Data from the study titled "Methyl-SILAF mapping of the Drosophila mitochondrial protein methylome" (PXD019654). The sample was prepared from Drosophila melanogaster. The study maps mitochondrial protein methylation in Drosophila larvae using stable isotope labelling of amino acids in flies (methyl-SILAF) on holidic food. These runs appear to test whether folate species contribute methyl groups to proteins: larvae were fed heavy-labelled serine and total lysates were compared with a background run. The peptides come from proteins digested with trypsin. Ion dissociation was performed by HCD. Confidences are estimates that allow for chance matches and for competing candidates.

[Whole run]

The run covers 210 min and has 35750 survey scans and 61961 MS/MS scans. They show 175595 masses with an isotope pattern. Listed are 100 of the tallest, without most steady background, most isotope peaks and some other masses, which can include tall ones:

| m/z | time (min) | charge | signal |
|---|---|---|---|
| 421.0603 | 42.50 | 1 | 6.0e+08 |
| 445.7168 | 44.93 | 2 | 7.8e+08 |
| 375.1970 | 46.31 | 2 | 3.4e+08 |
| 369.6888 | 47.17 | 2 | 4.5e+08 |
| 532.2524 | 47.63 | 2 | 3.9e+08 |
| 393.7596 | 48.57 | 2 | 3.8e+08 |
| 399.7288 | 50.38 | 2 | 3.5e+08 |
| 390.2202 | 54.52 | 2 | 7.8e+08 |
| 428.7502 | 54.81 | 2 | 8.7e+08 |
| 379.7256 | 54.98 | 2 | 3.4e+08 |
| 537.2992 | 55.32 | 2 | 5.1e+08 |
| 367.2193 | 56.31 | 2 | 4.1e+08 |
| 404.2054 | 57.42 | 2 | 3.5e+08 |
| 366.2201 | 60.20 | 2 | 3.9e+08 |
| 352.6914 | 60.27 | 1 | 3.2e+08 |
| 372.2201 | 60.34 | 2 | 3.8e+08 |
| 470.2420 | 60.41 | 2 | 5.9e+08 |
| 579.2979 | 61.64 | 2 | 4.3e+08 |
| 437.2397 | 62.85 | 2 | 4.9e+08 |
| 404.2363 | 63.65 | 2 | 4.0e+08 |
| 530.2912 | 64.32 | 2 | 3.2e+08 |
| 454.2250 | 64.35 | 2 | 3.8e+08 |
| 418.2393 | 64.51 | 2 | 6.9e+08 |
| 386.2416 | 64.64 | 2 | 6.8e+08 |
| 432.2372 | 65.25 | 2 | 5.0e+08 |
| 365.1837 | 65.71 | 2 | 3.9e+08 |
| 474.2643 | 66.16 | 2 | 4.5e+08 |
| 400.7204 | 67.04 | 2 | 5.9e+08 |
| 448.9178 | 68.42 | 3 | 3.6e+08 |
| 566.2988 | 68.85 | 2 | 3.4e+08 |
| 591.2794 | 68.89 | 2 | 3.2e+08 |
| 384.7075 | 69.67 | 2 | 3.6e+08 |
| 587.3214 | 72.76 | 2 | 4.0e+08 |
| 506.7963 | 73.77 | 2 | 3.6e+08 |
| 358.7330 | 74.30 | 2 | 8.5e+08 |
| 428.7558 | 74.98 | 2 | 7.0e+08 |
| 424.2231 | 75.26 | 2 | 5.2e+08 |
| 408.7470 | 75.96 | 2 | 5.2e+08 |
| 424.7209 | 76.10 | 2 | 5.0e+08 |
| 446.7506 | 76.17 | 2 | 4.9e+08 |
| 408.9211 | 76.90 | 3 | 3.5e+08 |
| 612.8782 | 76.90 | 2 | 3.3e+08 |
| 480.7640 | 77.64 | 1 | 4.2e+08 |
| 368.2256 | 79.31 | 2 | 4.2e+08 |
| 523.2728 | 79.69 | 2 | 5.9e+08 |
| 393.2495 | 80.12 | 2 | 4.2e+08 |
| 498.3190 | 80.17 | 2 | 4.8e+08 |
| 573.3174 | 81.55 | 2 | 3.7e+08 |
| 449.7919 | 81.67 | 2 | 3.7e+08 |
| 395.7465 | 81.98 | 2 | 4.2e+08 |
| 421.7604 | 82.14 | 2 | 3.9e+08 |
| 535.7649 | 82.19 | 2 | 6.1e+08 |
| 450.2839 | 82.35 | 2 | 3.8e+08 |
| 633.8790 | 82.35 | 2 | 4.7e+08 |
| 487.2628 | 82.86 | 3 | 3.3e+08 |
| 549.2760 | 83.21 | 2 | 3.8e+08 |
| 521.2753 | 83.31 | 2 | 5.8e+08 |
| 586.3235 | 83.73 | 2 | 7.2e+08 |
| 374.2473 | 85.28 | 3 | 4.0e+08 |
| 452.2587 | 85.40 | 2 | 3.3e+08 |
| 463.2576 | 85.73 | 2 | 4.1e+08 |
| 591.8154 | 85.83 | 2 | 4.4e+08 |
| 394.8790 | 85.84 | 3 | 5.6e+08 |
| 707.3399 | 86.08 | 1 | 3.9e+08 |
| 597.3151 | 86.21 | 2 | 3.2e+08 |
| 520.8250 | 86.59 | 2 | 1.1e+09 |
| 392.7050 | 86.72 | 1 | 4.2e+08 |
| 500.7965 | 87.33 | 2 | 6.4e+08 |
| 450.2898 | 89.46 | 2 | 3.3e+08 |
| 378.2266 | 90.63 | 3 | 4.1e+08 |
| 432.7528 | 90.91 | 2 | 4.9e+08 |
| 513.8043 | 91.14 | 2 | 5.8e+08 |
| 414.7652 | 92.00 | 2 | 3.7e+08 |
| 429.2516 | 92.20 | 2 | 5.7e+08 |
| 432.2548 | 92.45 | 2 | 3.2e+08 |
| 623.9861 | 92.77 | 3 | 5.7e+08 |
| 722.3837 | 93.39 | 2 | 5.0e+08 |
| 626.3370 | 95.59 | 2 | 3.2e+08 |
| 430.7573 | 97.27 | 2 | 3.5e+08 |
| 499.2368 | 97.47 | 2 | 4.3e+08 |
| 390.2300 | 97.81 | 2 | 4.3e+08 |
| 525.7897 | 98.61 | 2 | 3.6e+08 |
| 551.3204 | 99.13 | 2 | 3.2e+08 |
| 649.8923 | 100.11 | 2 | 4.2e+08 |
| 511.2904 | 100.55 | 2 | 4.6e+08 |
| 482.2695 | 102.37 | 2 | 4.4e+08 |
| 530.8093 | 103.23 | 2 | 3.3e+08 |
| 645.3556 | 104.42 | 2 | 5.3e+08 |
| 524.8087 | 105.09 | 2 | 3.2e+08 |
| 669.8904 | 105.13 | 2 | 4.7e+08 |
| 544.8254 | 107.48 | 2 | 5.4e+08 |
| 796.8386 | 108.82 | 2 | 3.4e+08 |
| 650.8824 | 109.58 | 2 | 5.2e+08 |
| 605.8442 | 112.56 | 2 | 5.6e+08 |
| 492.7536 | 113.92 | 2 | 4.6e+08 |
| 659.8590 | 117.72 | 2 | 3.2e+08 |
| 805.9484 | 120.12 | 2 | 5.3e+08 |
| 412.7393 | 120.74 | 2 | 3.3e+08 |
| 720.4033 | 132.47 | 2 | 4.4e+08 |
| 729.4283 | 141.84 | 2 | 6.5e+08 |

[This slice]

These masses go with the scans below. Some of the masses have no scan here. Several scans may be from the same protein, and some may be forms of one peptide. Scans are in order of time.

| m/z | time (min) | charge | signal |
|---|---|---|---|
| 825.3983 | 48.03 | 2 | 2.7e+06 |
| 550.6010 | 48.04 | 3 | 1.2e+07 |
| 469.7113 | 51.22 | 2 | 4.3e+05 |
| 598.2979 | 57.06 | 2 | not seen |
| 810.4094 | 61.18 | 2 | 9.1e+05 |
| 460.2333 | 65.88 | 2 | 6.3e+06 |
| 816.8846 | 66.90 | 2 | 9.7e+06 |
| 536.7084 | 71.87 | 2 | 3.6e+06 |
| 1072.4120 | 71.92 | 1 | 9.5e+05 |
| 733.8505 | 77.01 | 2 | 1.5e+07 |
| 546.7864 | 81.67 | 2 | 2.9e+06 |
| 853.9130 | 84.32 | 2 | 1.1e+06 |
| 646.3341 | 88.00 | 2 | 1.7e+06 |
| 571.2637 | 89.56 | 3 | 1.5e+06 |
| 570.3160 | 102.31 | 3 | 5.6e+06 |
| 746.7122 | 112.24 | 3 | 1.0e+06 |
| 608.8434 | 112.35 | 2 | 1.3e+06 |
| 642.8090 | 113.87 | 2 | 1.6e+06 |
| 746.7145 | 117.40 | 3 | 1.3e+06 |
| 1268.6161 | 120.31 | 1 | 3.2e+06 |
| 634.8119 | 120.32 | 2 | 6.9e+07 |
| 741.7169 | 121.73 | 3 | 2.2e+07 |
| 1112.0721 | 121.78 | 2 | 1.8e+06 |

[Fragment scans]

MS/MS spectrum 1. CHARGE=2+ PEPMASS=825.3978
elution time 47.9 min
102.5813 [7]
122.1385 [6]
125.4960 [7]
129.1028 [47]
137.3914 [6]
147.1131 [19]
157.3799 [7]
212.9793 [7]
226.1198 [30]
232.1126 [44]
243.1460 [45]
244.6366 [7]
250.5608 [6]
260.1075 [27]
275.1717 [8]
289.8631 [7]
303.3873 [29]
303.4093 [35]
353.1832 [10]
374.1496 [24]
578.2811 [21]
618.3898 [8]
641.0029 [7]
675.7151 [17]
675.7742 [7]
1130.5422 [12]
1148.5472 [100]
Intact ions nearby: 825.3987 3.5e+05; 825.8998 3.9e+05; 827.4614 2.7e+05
Marked peaks: 147.1131 -> y1, 275.1717 -> y2, 578.2811 -> y5, 1148.5472 -> y11, 260.1075 -> b2, 374.1496 -> b3, 129.1028 -> y1-H2O, 1130.5422 -> y11-H2O, 232.1126 -> a2, 243.1460 -> internal-NK
Top candidate: C[+57.0215]VNKPGTSLDSSEQK, 90%

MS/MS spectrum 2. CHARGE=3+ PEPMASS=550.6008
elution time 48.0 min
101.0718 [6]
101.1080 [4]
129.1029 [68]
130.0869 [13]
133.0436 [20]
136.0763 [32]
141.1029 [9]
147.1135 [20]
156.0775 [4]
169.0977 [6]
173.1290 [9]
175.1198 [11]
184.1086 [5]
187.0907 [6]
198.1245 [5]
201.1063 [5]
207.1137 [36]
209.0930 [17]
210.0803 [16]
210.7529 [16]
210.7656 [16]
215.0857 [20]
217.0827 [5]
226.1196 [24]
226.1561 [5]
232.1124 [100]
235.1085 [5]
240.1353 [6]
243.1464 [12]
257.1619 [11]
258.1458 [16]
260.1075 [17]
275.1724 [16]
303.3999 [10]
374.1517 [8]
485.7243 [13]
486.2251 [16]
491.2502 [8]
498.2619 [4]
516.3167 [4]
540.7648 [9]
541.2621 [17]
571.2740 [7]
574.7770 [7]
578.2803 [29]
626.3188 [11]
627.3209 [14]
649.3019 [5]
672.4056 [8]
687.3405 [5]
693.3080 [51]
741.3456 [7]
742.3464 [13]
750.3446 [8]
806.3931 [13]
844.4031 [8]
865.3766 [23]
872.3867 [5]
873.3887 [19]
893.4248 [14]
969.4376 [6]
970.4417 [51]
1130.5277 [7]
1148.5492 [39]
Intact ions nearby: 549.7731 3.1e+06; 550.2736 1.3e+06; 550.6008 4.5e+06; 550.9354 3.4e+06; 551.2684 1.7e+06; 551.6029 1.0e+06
The same neutral mass as scan 1, in a different charge state and at about the same time. Recurring here: that scan's b2, b3, y1, y2, y5 and y11.
Marked peaks: 147.1135 -> y1, 275.1724 -> y2, 491.2502 -> y4, 578.2803 -> y5, 693.3080 -> y6, 806.3931 -> y7, 893.4248 -> y8, 1148.5492 -> y11, 574.7770 -> y11++, 260.1075 -> b2, 374.1517 -> b3, 844.4031 -> b8, 129.1029 -> y1-H2O, 130.0869 -> y1-NH3, 257.1619 -> y2-H2O, 258.1458 -> y2-NH3, 1130.5277 -> y11-H2O, 687.3405 -> y13-NH3++, 571.2740 -> b11-H2O++, 133.0436 -> a1, 232.1124 -> a2, 101.0718 -> immonium Q, 101.1080 -> immonium K
Top candidate: C[+57.0215]VNKPGTSLDSSEQK, 99%

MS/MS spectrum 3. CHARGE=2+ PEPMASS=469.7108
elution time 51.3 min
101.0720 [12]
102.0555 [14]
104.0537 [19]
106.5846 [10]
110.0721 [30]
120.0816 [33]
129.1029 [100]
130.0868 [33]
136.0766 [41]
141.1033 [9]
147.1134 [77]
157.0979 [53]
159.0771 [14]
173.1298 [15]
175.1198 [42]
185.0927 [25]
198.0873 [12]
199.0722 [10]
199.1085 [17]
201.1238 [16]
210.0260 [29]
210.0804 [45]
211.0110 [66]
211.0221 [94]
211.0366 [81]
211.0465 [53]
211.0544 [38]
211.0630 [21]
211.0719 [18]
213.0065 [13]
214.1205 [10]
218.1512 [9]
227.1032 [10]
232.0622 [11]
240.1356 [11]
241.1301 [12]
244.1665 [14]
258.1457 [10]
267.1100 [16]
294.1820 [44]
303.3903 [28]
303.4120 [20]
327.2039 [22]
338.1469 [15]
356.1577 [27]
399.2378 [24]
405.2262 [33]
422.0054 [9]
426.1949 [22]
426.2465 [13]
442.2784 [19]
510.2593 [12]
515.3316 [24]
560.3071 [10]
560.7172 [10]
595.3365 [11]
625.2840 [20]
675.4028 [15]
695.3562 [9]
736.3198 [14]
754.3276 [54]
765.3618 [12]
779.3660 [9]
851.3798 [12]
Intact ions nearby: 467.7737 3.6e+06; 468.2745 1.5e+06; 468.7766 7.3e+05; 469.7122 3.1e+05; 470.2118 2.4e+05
Marked peaks: 147.1134 -> y1, 294.1820 -> y2, 510.2593 -> y4, 625.2840 -> y5, 754.3276 -> y6, 851.3798 -> y7, 426.1949 -> y7++, 185.0927 -> b2, 129.1029 -> y1-H2O, 130.0868 -> y1-NH3, 736.3198 -> y6-H2O, 157.0979 -> a2, 102.0555 -> immonium E, 120.0816 -> immonium F
Top candidate: SPEDSEFK, 99%

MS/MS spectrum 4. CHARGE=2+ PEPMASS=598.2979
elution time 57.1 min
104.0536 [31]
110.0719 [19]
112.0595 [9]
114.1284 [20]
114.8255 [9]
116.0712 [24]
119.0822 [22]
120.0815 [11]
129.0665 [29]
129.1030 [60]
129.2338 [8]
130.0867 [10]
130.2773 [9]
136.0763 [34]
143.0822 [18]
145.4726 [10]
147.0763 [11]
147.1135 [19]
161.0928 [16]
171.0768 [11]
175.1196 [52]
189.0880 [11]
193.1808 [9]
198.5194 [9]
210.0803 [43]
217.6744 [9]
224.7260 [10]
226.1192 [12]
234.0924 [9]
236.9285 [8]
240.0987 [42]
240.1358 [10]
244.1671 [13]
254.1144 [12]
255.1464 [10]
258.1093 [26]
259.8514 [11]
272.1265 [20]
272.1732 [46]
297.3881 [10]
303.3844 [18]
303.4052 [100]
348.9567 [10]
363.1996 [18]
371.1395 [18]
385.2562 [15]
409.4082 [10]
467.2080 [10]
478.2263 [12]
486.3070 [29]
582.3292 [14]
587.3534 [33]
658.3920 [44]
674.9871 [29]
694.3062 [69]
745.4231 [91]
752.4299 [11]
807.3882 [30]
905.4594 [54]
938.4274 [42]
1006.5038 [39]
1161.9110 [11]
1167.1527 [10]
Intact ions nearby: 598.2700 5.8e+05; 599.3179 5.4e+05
Marked peaks: 175.1196 -> y1, 272.1732 -> y2, 385.2562 -> y3, 486.3070 -> y4, 587.3534 -> y5, 658.3920 -> y6, 745.4231 -> y7, 905.4594 -> y8, 1006.5038 -> y9, 189.0880 -> b2, 255.1464 -> y2-NH3, 171.0768 -> b2-H2O, 272.1265 -> b3-H2O, 161.0928 -> a2
Top candidate: STTC[+57.0215]SATTLPR picked at isotope +1, 99%

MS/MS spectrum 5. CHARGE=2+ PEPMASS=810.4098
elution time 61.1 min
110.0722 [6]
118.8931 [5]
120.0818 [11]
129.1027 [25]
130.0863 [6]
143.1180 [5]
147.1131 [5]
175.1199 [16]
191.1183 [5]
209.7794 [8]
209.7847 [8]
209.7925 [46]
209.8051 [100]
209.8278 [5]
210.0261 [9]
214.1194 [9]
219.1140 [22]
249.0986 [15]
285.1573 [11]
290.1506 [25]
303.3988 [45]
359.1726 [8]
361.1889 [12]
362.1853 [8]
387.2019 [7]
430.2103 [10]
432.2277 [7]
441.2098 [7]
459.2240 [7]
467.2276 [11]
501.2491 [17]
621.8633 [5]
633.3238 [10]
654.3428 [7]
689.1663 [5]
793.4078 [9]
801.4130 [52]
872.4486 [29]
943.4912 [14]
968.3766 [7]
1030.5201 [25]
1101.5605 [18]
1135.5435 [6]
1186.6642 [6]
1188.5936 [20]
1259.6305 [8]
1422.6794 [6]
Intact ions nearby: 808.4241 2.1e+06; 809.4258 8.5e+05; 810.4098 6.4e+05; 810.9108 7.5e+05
Marked peaks: 147.1131 -> y1, 633.3238 -> y7, 801.4130 -> y9, 872.4486 -> y10, 943.4912 -> y11, 1030.5201 -> y12, 1101.5605 -> y13, 1188.5936 -> y14, 1259.6305 -> y15, 219.1140 -> b2, 290.1506 -> b3, 361.1889 -> b4, 432.2277 -> b5, 129.1027 -> y1-H2O, 130.0863 -> y1-NH3, 501.2491 -> b6-H2O, 191.1183 -> a2, 214.1194 -> internal-AAA, 285.1573 -> internal-AAAA, 120.0818 -> immonium F
Top candidate: FAAAASASAAPAAGGATEK, 99%

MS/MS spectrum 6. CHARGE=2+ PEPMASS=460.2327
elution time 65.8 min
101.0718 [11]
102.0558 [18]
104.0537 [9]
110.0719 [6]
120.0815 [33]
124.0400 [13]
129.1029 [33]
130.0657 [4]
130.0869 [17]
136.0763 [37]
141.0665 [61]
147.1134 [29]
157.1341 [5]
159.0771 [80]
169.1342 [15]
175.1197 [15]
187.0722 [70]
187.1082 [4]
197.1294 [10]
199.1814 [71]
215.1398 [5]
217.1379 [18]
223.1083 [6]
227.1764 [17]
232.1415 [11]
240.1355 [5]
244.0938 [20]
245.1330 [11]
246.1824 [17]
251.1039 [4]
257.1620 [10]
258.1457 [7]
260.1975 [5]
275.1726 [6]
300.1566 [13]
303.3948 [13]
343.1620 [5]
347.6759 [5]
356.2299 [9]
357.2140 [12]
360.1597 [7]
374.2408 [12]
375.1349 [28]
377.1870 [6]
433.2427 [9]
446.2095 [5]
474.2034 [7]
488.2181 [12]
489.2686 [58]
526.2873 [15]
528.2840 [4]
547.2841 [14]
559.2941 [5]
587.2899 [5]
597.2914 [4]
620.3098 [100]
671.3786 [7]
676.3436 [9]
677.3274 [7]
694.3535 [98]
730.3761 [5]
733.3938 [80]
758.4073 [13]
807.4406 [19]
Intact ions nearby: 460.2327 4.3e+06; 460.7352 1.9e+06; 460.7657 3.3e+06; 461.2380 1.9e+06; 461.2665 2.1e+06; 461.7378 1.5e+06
Marked peaks: 147.1134 -> y1, 246.1824 -> y2, 374.2408 -> y3, 489.2686 -> y4, 620.3098 -> y5, 733.3938 -> y6, 187.0722 -> b2, 300.1566 -> b3, 129.1029 -> y1-H2O, 130.0869 -> y1-NH3, 356.2299 -> y3-H2O, 357.2140 -> y3-NH3, 159.0771 -> a2, 217.1379 -> internal-LM-CO, 244.0938 -> internal-DQ, 245.1330 -> internal-LM, 343.1620 -> internal-DQV, 360.1597 -> internal-LMD, 375.1349 -> internal-MDQ, 474.2034 -> internal-MDQV, 488.2181 -> internal-LMDQ, 101.0718 -> immonium Q, 102.0558 -> immonium E, 104.0537 -> immonium M
Top candidate: GELMDQVK, 99%

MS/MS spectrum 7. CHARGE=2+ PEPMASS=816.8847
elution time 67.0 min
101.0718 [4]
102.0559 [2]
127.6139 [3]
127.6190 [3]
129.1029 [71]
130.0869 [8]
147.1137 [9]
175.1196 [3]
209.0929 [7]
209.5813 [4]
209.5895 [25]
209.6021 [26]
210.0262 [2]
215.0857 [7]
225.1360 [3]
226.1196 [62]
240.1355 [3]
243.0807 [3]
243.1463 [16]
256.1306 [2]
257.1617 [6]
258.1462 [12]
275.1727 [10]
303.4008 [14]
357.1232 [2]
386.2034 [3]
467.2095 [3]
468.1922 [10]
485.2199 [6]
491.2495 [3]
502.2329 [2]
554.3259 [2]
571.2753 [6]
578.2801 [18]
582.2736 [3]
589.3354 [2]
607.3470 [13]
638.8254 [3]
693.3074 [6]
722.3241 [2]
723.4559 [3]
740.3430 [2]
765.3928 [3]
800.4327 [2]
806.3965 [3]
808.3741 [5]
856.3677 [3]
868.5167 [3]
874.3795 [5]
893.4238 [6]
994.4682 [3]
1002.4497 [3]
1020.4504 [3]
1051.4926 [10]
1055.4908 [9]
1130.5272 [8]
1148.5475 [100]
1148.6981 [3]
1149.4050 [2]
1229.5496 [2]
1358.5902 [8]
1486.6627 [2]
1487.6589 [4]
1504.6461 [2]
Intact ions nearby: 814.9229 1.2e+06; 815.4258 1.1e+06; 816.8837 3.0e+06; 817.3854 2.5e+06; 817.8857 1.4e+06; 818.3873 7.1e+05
Compared with scan 2, the neutral mass is about 17.03 Da lighter. Recurring here: scan 2's y1, y2, y4, y5, y6, y7, y8 and y11. Moved by the same mass: scan 2's b2 to 243.0807, b3 to 357.1232.
Marked peaks: 147.1137 -> y1, 275.1727 -> y2, 491.2495 -> y4, 578.2801 -> y5, 693.3074 -> y6, 806.3965 -> y7, 893.4238 -> y8, 994.4682 -> y9, 1051.4926 -> y10, 1148.5475 -> y11, 638.8254 -> y12++, 243.0807 -> b2, 357.1232 -> b3, 485.2199 -> b4, 582.2736 -> b5, 740.3430 -> b7, 1055.4908 -> b10, 1229.5496 -> b12, 1358.5902 -> b13, 1486.6627 -> b14, 129.1029 -> y1-H2O, 130.0869 -> y1-NH3, 257.1617 -> y2-H2O, 258.1462 -> y2-NH3, 386.2034 -> y3-H2O, 1130.5272 -> y11-H2O, 467.2095 -> b4-H2O, 468.1922 -> b4-NH3, 722.3241 -> b7-H2O, 215.0857 -> a2, 808.3741 -> prec-NH3++, 243.1463 -> internal-NK, 256.1306 -> internal-PGT, 571.2753 -> internal-PGTSLD, 101.0718 -> immonium Q, 102.0559 -> immonium E, 1487.6589 -> b14 isotope
Top candidate: C[+39.9949]VNKPGTSLDSSEQK, 70%

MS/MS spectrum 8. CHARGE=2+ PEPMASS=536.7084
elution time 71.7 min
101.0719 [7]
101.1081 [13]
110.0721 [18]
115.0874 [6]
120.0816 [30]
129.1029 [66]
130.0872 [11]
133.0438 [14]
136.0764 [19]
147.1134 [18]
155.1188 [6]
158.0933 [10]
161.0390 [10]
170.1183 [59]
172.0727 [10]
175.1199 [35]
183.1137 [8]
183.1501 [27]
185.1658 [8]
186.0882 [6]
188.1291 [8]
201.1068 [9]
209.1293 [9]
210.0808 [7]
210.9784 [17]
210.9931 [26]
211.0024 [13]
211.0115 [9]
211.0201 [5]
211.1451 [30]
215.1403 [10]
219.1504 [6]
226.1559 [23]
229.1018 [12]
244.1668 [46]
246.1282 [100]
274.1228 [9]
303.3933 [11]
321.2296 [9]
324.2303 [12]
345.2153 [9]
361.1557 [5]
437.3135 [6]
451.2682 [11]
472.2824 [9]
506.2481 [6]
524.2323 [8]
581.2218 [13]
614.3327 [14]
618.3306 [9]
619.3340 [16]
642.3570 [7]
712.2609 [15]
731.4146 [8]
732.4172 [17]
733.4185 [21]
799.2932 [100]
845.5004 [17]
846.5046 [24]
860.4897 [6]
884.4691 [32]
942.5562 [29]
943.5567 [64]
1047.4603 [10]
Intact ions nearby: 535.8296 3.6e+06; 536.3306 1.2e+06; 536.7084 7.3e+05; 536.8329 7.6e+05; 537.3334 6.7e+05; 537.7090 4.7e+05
Marked peaks: 175.1199 -> y1, 581.2218 -> y4, 712.2609 -> y5, 799.2932 -> y6, 274.1228 -> b2, 361.1557 -> b3, 158.0933 -> y1-NH3, 133.0438 -> a1, 246.1282 -> a2
Top candidate: C[+57.0215]ISMC[+57.0215]MDR, 99%

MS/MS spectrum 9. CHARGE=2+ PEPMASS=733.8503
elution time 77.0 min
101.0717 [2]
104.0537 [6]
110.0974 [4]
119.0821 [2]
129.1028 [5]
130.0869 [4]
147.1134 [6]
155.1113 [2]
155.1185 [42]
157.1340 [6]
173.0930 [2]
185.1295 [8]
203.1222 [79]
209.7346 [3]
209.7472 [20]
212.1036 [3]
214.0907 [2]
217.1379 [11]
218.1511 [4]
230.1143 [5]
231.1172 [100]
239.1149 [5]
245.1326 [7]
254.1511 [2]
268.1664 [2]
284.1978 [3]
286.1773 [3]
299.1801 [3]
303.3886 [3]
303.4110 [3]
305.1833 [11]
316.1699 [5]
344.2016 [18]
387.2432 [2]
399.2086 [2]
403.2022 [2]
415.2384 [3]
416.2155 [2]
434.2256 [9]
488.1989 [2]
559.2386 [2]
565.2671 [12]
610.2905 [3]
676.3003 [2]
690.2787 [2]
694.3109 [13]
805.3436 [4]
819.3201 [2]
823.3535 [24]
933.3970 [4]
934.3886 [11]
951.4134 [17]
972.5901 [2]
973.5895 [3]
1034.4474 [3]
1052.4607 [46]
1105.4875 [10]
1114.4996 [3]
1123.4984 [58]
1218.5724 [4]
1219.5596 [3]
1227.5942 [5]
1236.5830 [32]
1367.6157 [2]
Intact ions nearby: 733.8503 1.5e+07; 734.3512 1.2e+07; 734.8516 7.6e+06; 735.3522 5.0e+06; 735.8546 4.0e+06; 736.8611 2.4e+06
Marked peaks: 147.1134 -> y1, 218.1511 -> y2, 305.1833 -> y3, 434.2256 -> y4, 565.2671 -> y5, 694.3109 -> y6, 823.3535 -> y7, 951.4134 -> y8, 1052.4607 -> y9, 1123.4984 -> y10, 1236.5830 -> y11, 1367.6157 -> y12, 231.1172 -> b2, 344.2016 -> b3, 415.2384 -> b4, 129.1028 -> y1-H2O, 130.0869 -> y1-NH3, 416.2155 -> y4-H2O, 676.3003 -> y6-H2O, 805.3436 -> y7-H2O, 933.3970 -> y8-H2O, 934.3886 -> y8-NH3, 1034.4474 -> y9-H2O, 1105.4875 -> y10-H2O, 1218.5724 -> y11-H2O, 1219.5596 -> y11-NH3, 203.1222 -> a2, 387.2432 -> a4, 157.1340 -> internal-IA-CO, 173.0930 -> internal-AT, 185.1295 -> internal-IA, 212.1036 -> internal-TQ-H2O, 217.1379 -> internal-MI-CO, 230.1143 -> internal-TQ, 245.1326 -> internal-MI, 268.1664 -> internal-IAT-H2O, 286.1773 -> internal-IAT, 316.1699 -> internal-MIA, 488.1989 -> internal-TQEE, 101.0717 -> immonium Q, 104.0537 -> immonium M
Top candidate: VMIATQEEMESAK, 99%

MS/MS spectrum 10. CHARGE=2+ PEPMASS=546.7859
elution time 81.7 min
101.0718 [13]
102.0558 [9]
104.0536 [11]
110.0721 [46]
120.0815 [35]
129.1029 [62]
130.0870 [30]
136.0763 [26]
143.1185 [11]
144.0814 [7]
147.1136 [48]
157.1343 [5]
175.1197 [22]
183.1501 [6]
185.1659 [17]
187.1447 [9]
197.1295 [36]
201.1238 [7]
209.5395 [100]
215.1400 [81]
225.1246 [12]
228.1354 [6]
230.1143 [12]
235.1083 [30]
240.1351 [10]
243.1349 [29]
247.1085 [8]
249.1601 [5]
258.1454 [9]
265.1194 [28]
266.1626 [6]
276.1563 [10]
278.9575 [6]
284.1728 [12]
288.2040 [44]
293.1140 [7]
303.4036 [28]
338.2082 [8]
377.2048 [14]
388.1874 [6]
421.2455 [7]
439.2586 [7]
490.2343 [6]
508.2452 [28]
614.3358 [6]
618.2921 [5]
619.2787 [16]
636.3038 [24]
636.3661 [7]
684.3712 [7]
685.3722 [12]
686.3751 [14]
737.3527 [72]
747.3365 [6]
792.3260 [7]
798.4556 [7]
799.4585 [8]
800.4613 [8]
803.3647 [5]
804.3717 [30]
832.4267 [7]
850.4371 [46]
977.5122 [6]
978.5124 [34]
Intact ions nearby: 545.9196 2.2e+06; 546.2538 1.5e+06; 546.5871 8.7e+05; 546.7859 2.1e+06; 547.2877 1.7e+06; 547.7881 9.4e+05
Marked peaks: 147.1136 -> y1, 276.1563 -> y2, 377.2048 -> y3, 508.2452 -> y4, 636.3038 -> y5, 737.3527 -> y6, 850.4371 -> y7, 243.1349 -> b2, 129.1029 -> y1-H2O, 130.0870 -> y1-NH3, 258.1454 -> y2-H2O, 490.2343 -> y4-H2O, 618.2921 -> y5-H2O, 619.2787 -> y5-NH3, 832.4267 -> y7-H2O, 225.1246 -> b2-H2O, 338.2082 -> b3-H2O, 439.2586 -> b4-H2O, 102.0558 -> a1, 215.1400 -> a2, 101.0718 -> immonium Q, 104.0536 -> immonium M
Top candidate: ELLTQMTEK, 99%

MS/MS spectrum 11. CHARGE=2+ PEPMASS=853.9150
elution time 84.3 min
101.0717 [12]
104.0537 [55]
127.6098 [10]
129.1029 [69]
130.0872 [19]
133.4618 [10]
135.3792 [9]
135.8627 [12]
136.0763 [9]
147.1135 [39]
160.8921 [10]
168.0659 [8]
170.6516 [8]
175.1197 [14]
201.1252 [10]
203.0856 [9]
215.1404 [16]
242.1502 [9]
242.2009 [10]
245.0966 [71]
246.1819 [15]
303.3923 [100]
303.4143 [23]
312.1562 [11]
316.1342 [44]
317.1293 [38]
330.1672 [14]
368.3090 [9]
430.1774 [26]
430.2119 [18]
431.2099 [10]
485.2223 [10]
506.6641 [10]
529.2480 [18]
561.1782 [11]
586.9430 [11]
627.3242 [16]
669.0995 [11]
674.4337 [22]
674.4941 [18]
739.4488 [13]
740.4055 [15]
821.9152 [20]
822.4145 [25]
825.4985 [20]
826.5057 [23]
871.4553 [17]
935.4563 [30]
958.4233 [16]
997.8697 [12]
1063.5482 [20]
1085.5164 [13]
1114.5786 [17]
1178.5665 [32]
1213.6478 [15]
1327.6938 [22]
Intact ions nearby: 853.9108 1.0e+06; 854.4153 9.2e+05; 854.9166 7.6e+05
Marked peaks: 147.1135 -> y1, 246.1819 -> y2, 935.4563 -> y8, 1063.5482 -> y9, 1178.5665 -> y10, 245.0966 -> b2, 316.1342 -> b3, 430.1774 -> b4, 529.2480 -> b5, 958.4233 -> b9, 129.1029 -> y1-H2O, 130.0872 -> y1-NH3, 431.2099 -> y7-NH3++, 871.4553 -> y8-CH4SO, 1114.5786 -> y10-CH4SO, 1213.6478 -> y11-CH4SO, 1327.6938 -> y12-CH4SO, 821.9152 -> prec-CH4SO++, 317.1293 -> internal-MAN, 101.0717 -> immonium Q, 104.0537 -> immonium M, 822.4145 -> prec-CH4SO++ isotope
Top candidate: [+42.0106]-AMANVDKGELM[+15.9949]DQVK, 99%

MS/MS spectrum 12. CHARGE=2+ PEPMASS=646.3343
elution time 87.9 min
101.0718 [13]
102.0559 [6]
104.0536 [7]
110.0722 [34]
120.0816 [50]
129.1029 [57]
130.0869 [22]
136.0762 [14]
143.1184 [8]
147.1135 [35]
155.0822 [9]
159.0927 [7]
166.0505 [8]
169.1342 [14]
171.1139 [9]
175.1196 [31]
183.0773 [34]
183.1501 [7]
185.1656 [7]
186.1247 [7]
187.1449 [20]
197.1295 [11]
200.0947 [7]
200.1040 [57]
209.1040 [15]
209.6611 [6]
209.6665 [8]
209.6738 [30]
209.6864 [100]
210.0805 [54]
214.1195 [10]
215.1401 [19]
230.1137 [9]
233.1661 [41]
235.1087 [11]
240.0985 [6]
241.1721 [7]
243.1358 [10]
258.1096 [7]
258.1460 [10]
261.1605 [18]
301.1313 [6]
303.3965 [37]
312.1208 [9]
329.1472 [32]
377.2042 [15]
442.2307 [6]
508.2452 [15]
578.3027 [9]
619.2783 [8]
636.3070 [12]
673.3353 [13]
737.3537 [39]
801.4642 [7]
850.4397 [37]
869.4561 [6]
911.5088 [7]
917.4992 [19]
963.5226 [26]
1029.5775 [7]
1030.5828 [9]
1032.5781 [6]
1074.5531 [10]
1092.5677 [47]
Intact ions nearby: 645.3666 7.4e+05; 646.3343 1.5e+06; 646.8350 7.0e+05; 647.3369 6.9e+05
Against scan 10, this peptide measures about 199.10 Da heavier. The peaks in common include scan 10's y1, y3, y4, y5, y6 and y7. Moved by the same mass: scan 10's b2 to 442.2307 (b4 here).
Marked peaks: 147.1135 -> y1, 377.2042 -> y3, 508.2452 -> y4, 636.3070 -> y5, 737.3537 -> y6, 850.4397 -> y7, 963.5226 -> y8, 1092.5677 -> y9, 200.1040 -> b2, 329.1472 -> b3, 442.2307 -> b4, 129.1029 -> y1-H2O, 130.0869 -> y1-NH3, 258.1460 -> y2-H2O, 619.2783 -> y5-NH3, 1074.5531 -> y9-H2O, 183.0773 -> b2-NH3, 312.1208 -> b3-NH3, 101.0718 -> immonium Q, 102.0559 -> immonium E, 104.0536 -> immonium M
Top candidate: AQELLTQMTEK, 99%

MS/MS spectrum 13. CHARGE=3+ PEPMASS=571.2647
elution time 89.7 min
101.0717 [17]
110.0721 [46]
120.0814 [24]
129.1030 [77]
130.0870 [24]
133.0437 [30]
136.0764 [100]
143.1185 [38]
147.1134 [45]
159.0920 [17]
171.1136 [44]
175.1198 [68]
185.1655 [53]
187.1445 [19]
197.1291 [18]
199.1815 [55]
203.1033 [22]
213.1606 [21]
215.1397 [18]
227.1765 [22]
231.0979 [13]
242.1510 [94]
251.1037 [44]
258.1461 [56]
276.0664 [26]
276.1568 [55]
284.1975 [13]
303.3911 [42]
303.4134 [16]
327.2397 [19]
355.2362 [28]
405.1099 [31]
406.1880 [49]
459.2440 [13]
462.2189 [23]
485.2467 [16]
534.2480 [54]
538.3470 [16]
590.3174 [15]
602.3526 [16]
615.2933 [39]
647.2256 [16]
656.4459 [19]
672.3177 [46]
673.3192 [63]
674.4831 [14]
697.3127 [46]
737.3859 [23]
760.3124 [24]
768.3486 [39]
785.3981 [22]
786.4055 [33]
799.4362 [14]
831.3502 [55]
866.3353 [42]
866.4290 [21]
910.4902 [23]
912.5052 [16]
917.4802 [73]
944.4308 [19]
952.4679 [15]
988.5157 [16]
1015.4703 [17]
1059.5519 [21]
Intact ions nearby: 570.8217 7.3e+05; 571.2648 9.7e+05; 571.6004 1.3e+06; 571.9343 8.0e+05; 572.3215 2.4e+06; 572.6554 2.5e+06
Marked peaks: 175.1198 -> y1, 406.1880 -> y3, 534.2480 -> y4, 697.3127 -> y5, 768.3486 -> y6, 952.4679 -> y8, 647.2256 -> b5, 760.3124 -> b6, 831.3502 -> b7, 944.4308 -> b8, 1015.4703 -> b9, 251.1037 -> a2, 101.0717 -> immonium Q, 110.0721 -> immonium H, 133.0437 -> immonium C(cam), 136.0764 -> immonium Y
Top candidate: DYC[+57.0215]AHLAIAYQAC[+57.0215]R, 99%

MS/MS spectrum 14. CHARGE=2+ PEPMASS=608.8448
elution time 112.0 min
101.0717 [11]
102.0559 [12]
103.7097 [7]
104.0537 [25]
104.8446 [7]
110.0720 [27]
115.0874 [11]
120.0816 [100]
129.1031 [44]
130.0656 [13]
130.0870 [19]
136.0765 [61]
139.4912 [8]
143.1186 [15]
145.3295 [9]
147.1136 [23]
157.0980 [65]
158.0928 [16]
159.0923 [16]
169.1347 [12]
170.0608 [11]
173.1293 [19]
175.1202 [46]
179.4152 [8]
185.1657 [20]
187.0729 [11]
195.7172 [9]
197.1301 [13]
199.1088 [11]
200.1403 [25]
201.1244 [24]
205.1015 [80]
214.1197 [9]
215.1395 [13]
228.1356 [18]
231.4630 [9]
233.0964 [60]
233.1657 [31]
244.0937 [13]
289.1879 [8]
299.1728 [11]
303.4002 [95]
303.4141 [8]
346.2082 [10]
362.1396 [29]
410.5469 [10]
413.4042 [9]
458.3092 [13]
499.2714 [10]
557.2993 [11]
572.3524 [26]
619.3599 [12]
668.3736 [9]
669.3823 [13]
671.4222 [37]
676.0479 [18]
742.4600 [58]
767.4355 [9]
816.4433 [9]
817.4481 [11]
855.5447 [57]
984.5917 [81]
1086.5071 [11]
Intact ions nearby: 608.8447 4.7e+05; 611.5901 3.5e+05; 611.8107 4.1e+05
Marked peaks: 175.1202 -> y1, 458.3092 -> y4, 572.3524 -> y5, 671.4222 -> y6, 742.4600 -> y7, 855.5447 -> y8, 984.5917 -> y9, 233.0964 -> b2, 362.1396 -> b3, 158.0928 -> y1-NH3, 205.1015 -> a2, 102.0559 -> immonium E, 104.0537 -> immonium M
Top candidate: TMELAVNVLAR, 99%

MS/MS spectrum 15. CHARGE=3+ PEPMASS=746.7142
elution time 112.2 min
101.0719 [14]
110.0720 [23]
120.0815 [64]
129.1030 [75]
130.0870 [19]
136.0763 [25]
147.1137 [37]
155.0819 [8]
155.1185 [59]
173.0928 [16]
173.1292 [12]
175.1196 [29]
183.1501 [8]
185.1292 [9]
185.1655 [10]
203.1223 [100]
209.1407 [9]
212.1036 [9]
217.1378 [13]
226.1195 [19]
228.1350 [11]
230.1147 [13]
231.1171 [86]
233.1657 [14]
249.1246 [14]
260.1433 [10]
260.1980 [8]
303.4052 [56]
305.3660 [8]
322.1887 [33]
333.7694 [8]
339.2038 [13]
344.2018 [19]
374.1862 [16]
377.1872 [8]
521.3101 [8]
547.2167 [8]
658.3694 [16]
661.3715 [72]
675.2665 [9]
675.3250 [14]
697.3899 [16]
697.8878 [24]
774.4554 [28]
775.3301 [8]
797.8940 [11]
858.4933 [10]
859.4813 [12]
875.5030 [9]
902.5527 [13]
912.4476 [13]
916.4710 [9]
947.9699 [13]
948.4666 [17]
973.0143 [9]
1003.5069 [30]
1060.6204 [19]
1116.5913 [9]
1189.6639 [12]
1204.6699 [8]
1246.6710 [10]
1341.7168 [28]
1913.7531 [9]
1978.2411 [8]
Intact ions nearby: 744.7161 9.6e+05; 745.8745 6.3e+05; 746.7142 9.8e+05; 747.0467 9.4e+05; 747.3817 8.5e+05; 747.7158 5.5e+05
Marked peaks: 175.1196 -> y1, 322.1887 -> y2, 226.1195 -> y3++, 661.3715 -> y5, 774.4554 -> y6, 902.5527 -> y7, 1060.6204 -> y9, 1189.6639 -> y10, 797.8940 -> y13++, 912.4476 -> y15++, 947.9699 -> y16++, 231.1171 -> b2, 344.2018 -> b3, 203.1223 -> a2, 101.0719 -> immonium Q, 120.0815 -> immonium F, 948.4666 -> y16++ isotope
Top candidate: VMIATQEEM[+15.9949]ESAKLPLEFR, 99%

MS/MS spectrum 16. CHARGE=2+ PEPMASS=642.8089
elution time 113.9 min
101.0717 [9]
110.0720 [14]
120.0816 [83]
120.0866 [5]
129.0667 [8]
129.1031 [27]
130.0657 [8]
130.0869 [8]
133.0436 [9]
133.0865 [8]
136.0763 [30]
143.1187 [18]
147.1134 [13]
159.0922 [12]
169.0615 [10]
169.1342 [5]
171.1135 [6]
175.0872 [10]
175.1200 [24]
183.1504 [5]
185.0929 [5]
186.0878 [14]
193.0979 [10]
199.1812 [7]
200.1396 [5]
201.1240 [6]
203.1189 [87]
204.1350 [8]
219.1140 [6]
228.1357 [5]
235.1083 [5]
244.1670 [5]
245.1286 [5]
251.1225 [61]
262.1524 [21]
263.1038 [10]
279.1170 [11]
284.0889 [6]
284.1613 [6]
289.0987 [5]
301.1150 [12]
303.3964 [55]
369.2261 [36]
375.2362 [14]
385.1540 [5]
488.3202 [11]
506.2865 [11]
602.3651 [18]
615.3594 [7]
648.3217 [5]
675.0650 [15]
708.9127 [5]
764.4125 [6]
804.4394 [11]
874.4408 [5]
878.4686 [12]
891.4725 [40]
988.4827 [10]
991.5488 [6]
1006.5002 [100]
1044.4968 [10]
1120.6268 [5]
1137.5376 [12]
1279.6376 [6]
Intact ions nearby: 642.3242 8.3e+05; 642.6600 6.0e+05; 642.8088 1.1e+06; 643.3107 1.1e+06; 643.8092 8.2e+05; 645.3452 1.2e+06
Marked peaks: 175.1200 -> y1, 262.1524 -> y2, 375.2362 -> y3, 488.3202 -> y4, 602.3651 -> y5, 804.4394 -> y6, 891.4725 -> y7, 1006.5002 -> y8, 1137.5376 -> y9, 279.1170 -> b2, 245.1286 -> y2-NH3, 874.4408 -> y7-NH3, 988.4827 -> y8-H2O, 251.1225 -> a2, 200.1396 -> internal-NL-CO, 201.1240 -> internal-IS, 228.1357 -> internal-NL, 120.0816 -> immonium F, 159.0922 -> immonium W
Top candidate: FMDSW[+15.9949]NLISR, 90%

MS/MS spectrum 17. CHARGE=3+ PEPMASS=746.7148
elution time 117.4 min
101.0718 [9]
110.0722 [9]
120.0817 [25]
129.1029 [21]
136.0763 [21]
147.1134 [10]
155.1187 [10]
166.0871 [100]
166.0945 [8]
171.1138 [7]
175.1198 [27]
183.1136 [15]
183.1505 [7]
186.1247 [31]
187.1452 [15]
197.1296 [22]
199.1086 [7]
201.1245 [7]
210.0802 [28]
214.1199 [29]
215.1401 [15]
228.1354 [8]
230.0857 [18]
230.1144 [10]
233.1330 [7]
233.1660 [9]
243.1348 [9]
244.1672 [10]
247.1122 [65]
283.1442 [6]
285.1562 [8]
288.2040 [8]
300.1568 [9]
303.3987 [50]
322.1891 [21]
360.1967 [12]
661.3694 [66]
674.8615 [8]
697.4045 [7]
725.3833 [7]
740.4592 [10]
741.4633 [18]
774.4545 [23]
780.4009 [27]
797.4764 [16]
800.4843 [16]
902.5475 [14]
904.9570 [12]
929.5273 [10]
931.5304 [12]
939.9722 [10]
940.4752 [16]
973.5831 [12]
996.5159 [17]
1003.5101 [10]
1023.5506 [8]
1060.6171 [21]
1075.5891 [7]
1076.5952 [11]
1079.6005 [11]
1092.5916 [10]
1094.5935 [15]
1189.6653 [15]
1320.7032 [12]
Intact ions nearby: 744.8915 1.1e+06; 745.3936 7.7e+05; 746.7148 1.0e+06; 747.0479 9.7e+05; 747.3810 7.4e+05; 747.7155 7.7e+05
Same precursor as scan 15, but 5 min later. A modification may sit on another residue here, which would move the fragments between the two sites. Shared peaks include that scan's y1, y2, y5, y6, y7, y9 and y10.
Marked peaks: 175.1198 -> y1, 322.1891 -> y2, 661.3694 -> y5, 774.4545 -> y6, 902.5475 -> y7, 973.5831 -> y8, 1060.6171 -> y9, 1189.6653 -> y10, 1320.7032 -> y11, 725.3833 -> y12++, 939.9722 -> y16++, 996.5159 -> y17++, 247.1122 -> b2, 360.1967 -> b3, 183.1136 -> b2-CH4SO, 101.0718 -> immonium Q, 120.0817 -> immonium F, 940.4752 -> y16++ isotope
Top candidate: VM[+15.9949]IATQEEMESAKLPLEFR, 99%

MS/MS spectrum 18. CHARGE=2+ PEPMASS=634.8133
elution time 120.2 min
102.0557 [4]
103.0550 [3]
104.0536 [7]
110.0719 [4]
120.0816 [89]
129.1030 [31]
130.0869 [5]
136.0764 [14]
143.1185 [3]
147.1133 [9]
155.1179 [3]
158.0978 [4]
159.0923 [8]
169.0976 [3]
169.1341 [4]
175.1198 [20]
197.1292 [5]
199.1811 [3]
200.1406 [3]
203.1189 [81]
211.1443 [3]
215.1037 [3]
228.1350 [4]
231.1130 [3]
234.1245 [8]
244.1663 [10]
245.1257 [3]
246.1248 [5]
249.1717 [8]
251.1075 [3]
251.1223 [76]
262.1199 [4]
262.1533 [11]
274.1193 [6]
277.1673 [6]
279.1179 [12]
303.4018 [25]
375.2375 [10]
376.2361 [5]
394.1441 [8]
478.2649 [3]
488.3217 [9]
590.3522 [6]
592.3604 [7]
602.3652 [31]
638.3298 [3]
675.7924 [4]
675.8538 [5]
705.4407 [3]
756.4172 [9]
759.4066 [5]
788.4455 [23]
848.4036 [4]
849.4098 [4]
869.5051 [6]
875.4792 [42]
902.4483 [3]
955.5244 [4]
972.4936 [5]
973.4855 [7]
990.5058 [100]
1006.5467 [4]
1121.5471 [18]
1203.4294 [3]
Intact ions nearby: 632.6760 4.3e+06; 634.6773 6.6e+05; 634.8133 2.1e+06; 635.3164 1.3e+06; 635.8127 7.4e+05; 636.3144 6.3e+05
Against scan 16, this peptide measures about 15.99 Da lighter. Shared peaks include that scan's b2, y1, y2, y3, y4 and y5. Moved by the same mass: that scan's y6 to 788.4455, y7 to 875.4792, y8 to 990.5058, y9 to 1121.5471.
Marked peaks: 175.1198 -> y1, 262.1533 -> y2, 375.2375 -> y3, 488.3217 -> y4, 602.3652 -> y5, 788.4455 -> y6, 875.4792 -> y7, 990.5058 -> y8, 1121.5471 -> y9, 279.1179 -> b2, 394.1441 -> b3, 245.1257 -> y2-NH3, 972.4936 -> y8-H2O, 973.4855 -> y8-NH3, 251.1223 -> a2, 200.1406 -> internal-NL-CO, 228.1350 -> internal-NL, 246.1248 -> internal-SW-CO, 274.1193 -> internal-SW, 104.0536 -> immonium M, 120.0816 -> immonium F, 159.0923 -> immonium W
Top candidate: FMDSWNLISR, 99%

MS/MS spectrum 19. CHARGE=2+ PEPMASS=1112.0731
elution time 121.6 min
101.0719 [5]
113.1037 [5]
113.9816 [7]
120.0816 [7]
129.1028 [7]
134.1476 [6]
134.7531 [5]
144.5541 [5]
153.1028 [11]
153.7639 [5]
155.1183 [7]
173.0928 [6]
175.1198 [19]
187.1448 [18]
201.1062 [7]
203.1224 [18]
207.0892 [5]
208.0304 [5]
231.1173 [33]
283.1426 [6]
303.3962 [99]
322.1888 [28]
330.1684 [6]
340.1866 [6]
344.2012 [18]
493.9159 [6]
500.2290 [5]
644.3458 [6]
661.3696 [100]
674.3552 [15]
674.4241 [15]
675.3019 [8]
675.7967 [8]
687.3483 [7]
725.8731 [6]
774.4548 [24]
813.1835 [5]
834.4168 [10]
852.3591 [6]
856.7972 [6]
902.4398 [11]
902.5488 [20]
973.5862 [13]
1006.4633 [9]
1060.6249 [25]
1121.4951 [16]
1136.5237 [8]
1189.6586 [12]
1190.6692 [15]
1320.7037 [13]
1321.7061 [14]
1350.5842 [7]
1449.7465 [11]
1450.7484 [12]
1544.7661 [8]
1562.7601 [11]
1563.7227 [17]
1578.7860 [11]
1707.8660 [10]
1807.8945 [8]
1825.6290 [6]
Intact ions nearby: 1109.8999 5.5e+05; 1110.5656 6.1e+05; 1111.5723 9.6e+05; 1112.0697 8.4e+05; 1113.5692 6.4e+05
Marked peaks: 175.1198 -> y1, 322.1888 -> y2, 661.3696 -> y5, 774.4548 -> y6, 902.5488 -> y7, 973.5862 -> y8, 1060.6249 -> y9, 1189.6586 -> y10, 1320.7037 -> y11, 1449.7465 -> y12, 1578.7860 -> y13, 1807.8945 -> y15, 231.1173 -> b2, 344.2012 -> b3, 644.3458 -> b6, 902.4398 -> b8, 203.1224 -> a2, 173.0928 -> internal-AT, 340.1866 -> internal-PLE, 101.0719 -> immonium Q, 120.0816 -> immonium F, 1190.6692 -> y10 isotope, 1321.7061 -> y11 isotope, 1450.7484 -> y12 isotope
Top candidate: VMIATQEEMESAKLPLEFR picked at isotope +1, 99%

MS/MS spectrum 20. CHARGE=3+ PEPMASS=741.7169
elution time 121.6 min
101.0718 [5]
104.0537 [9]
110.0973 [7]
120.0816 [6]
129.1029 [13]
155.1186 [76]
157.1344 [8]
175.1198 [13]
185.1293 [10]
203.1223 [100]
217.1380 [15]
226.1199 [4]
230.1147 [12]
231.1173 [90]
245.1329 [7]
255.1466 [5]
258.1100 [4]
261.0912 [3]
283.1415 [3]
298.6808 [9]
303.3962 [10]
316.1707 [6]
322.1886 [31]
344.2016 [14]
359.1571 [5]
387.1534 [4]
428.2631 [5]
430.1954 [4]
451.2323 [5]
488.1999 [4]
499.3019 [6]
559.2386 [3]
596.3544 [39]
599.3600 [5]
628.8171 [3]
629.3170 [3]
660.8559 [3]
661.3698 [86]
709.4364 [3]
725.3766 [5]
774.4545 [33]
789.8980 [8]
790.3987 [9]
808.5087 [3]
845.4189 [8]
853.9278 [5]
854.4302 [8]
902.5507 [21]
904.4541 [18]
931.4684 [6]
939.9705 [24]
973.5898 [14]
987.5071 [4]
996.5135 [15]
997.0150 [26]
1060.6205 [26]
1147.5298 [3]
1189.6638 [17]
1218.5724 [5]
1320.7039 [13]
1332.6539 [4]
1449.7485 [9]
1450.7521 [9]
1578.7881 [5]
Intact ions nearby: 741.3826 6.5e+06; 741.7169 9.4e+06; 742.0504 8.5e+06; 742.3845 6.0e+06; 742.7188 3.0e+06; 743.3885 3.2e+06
Marked peaks: 175.1198 -> y1, 322.1886 -> y2, 451.2323 -> y3, 226.1199 -> y3++, 661.3698 -> y5, 774.4545 -> y6, 902.5507 -> y7, 973.5898 -> y8, 1060.6205 -> y9, 1189.6638 -> y10, 1320.7039 -> y11, 660.8559 -> y11++, 1449.7485 -> y12, 725.3766 -> y12++, 1578.7881 -> y13, 789.8980 -> y13++, 853.9278 -> y14++, 904.4541 -> y15++, 939.9705 -> y16++, 996.5135 -> y17++, 231.1173 -> b2, 344.2016 -> b3, 845.4189 -> y14-NH3++, 987.5071 -> y17-H2O++, 203.1223 -> a2, 157.1344 -> internal-IA-CO, 185.1293 -> internal-IA, 217.1380 -> internal-MI-CO, 230.1147 -> internal-TQ, 245.1329 -> internal-MI, 258.1100 -> internal-QE, 261.0912 -> internal-EM, 316.1707 -> internal-MIA, 359.1571 -> internal-TQE, 387.1534 -> internal-QEE, 430.1954 -> internal-ATQE, 488.1999 -> internal-TQEE, 101.0718 -> immonium Q, 104.0537 -> immonium M, 120.0816 -> immonium F, 790.3987 -> y13++ isotope, 854.4302 -> y14++ isotope, 997.0150 -> y17++ isotope, 1450.7521 -> y12 isotope
Top candidate: VMIATQEEMESAKLPLEFR picked at isotope +1, 99%

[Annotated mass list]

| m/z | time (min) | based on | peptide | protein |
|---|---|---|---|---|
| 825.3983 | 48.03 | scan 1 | C[+57.0215]VNKPGTSLDSSEQK | Mitochondrial import inner membrane translocase subunit (Q0E8V7) |
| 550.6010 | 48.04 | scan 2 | C[+57.0215]VNKPGTSLDSSEQK | Mitochondrial import inner membrane translocase subunit (Q0E8V7) |
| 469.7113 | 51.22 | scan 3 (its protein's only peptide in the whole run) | SPEDSEFK | GEO08256p1 (Q9W306) (rests on one peptide) |
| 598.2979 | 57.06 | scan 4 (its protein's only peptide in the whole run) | STTC[+57.0215]SATTLPR picked at isotope +1 | MCU (rests on one peptide) |
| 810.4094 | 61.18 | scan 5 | FAAAASASAAPAAGGATEK | RpLP0 |
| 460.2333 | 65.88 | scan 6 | GELMDQVK | Mitochondrial import inner membrane translocase subunit (Q0E8V7) |
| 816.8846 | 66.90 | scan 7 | C[+39.9949]VNKPGTSLDSSEQK (uncertain) | Mitochondrial import inner membrane translocase subunit (Q0E8V7), if the peptide is right |
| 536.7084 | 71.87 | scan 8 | C[+57.0215]ISMC[+57.0215]MDR | Mitochondrial import inner membrane translocase subunit (Q0E8V7) |
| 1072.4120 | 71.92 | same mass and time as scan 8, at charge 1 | C[+57.0215]ISMC[+57.0215]MDR | Mitochondrial import inner membrane translocase subunit (Q0E8V7) |
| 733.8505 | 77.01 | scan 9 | VMIATQEEMESAK | ND-B18 |
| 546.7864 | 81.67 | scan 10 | ELLTQMTEK | Mitochondrial import inner membrane translocase subunit (Q0E8V7) |
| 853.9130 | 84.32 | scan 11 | [+42.0106]-AMANVDKGELM[+15.9949]DQVK | Mitochondrial import inner membrane translocase subunit (Q0E8V7) |
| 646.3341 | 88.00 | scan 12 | AQELLTQMTEK | Mitochondrial import inner membrane translocase subunit (Q0E8V7) |
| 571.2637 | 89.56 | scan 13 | DYC[+57.0215]AHLAIAYQAC[+57.0215]R | ND-B18 |
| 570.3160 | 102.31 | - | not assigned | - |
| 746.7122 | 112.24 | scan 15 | VMIATQEEM[+15.9949]ESAKLPLEFR | ND-B18 |
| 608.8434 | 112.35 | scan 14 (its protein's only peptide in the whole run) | TMELAVNVLAR | Adck1 (rests on one peptide) |
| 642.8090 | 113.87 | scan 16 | FMDSW[+15.9949]NLISR | Mitochondrial import inner membrane translocase subunit (Q0E8V7) |
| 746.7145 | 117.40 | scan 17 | VM[+15.9949]IATQEEMESAKLPLEFR | ND-B18 |
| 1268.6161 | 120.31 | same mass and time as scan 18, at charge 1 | FMDSWNLISR | Mitochondrial import inner membrane translocase subunit (Q0E8V7) |
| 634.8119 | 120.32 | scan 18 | FMDSWNLISR | Mitochondrial import inner membrane translocase subunit (Q0E8V7) |
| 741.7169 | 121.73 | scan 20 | VMIATQEEMESAKLPLEFR picked at isotope +1 | ND-B18 |
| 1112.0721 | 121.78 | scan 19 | VMIATQEEMESAKLPLEFR picked at isotope +1 | ND-B18 |

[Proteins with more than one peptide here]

- Scans 1, 2, 6, 8, 10, 11, 12, 16 and 18: 7 peptides of Mitochondrial import inner membrane translocase subunit (Dmel\CG34132, Q0E8V7). These scans cover residues 2-16, 24-34 and 39-71 of its 84 residues. Scan 7 may belong here too.
- Scans 9, 13, 15, 17, 19 and 20: 3 peptides of NADH dehydrogenase [ubiquinone] 1 beta subcomplex subunit 7 (ND-B18, Q9VXZ0). These scans cover residues 36-68 of its 117 residues.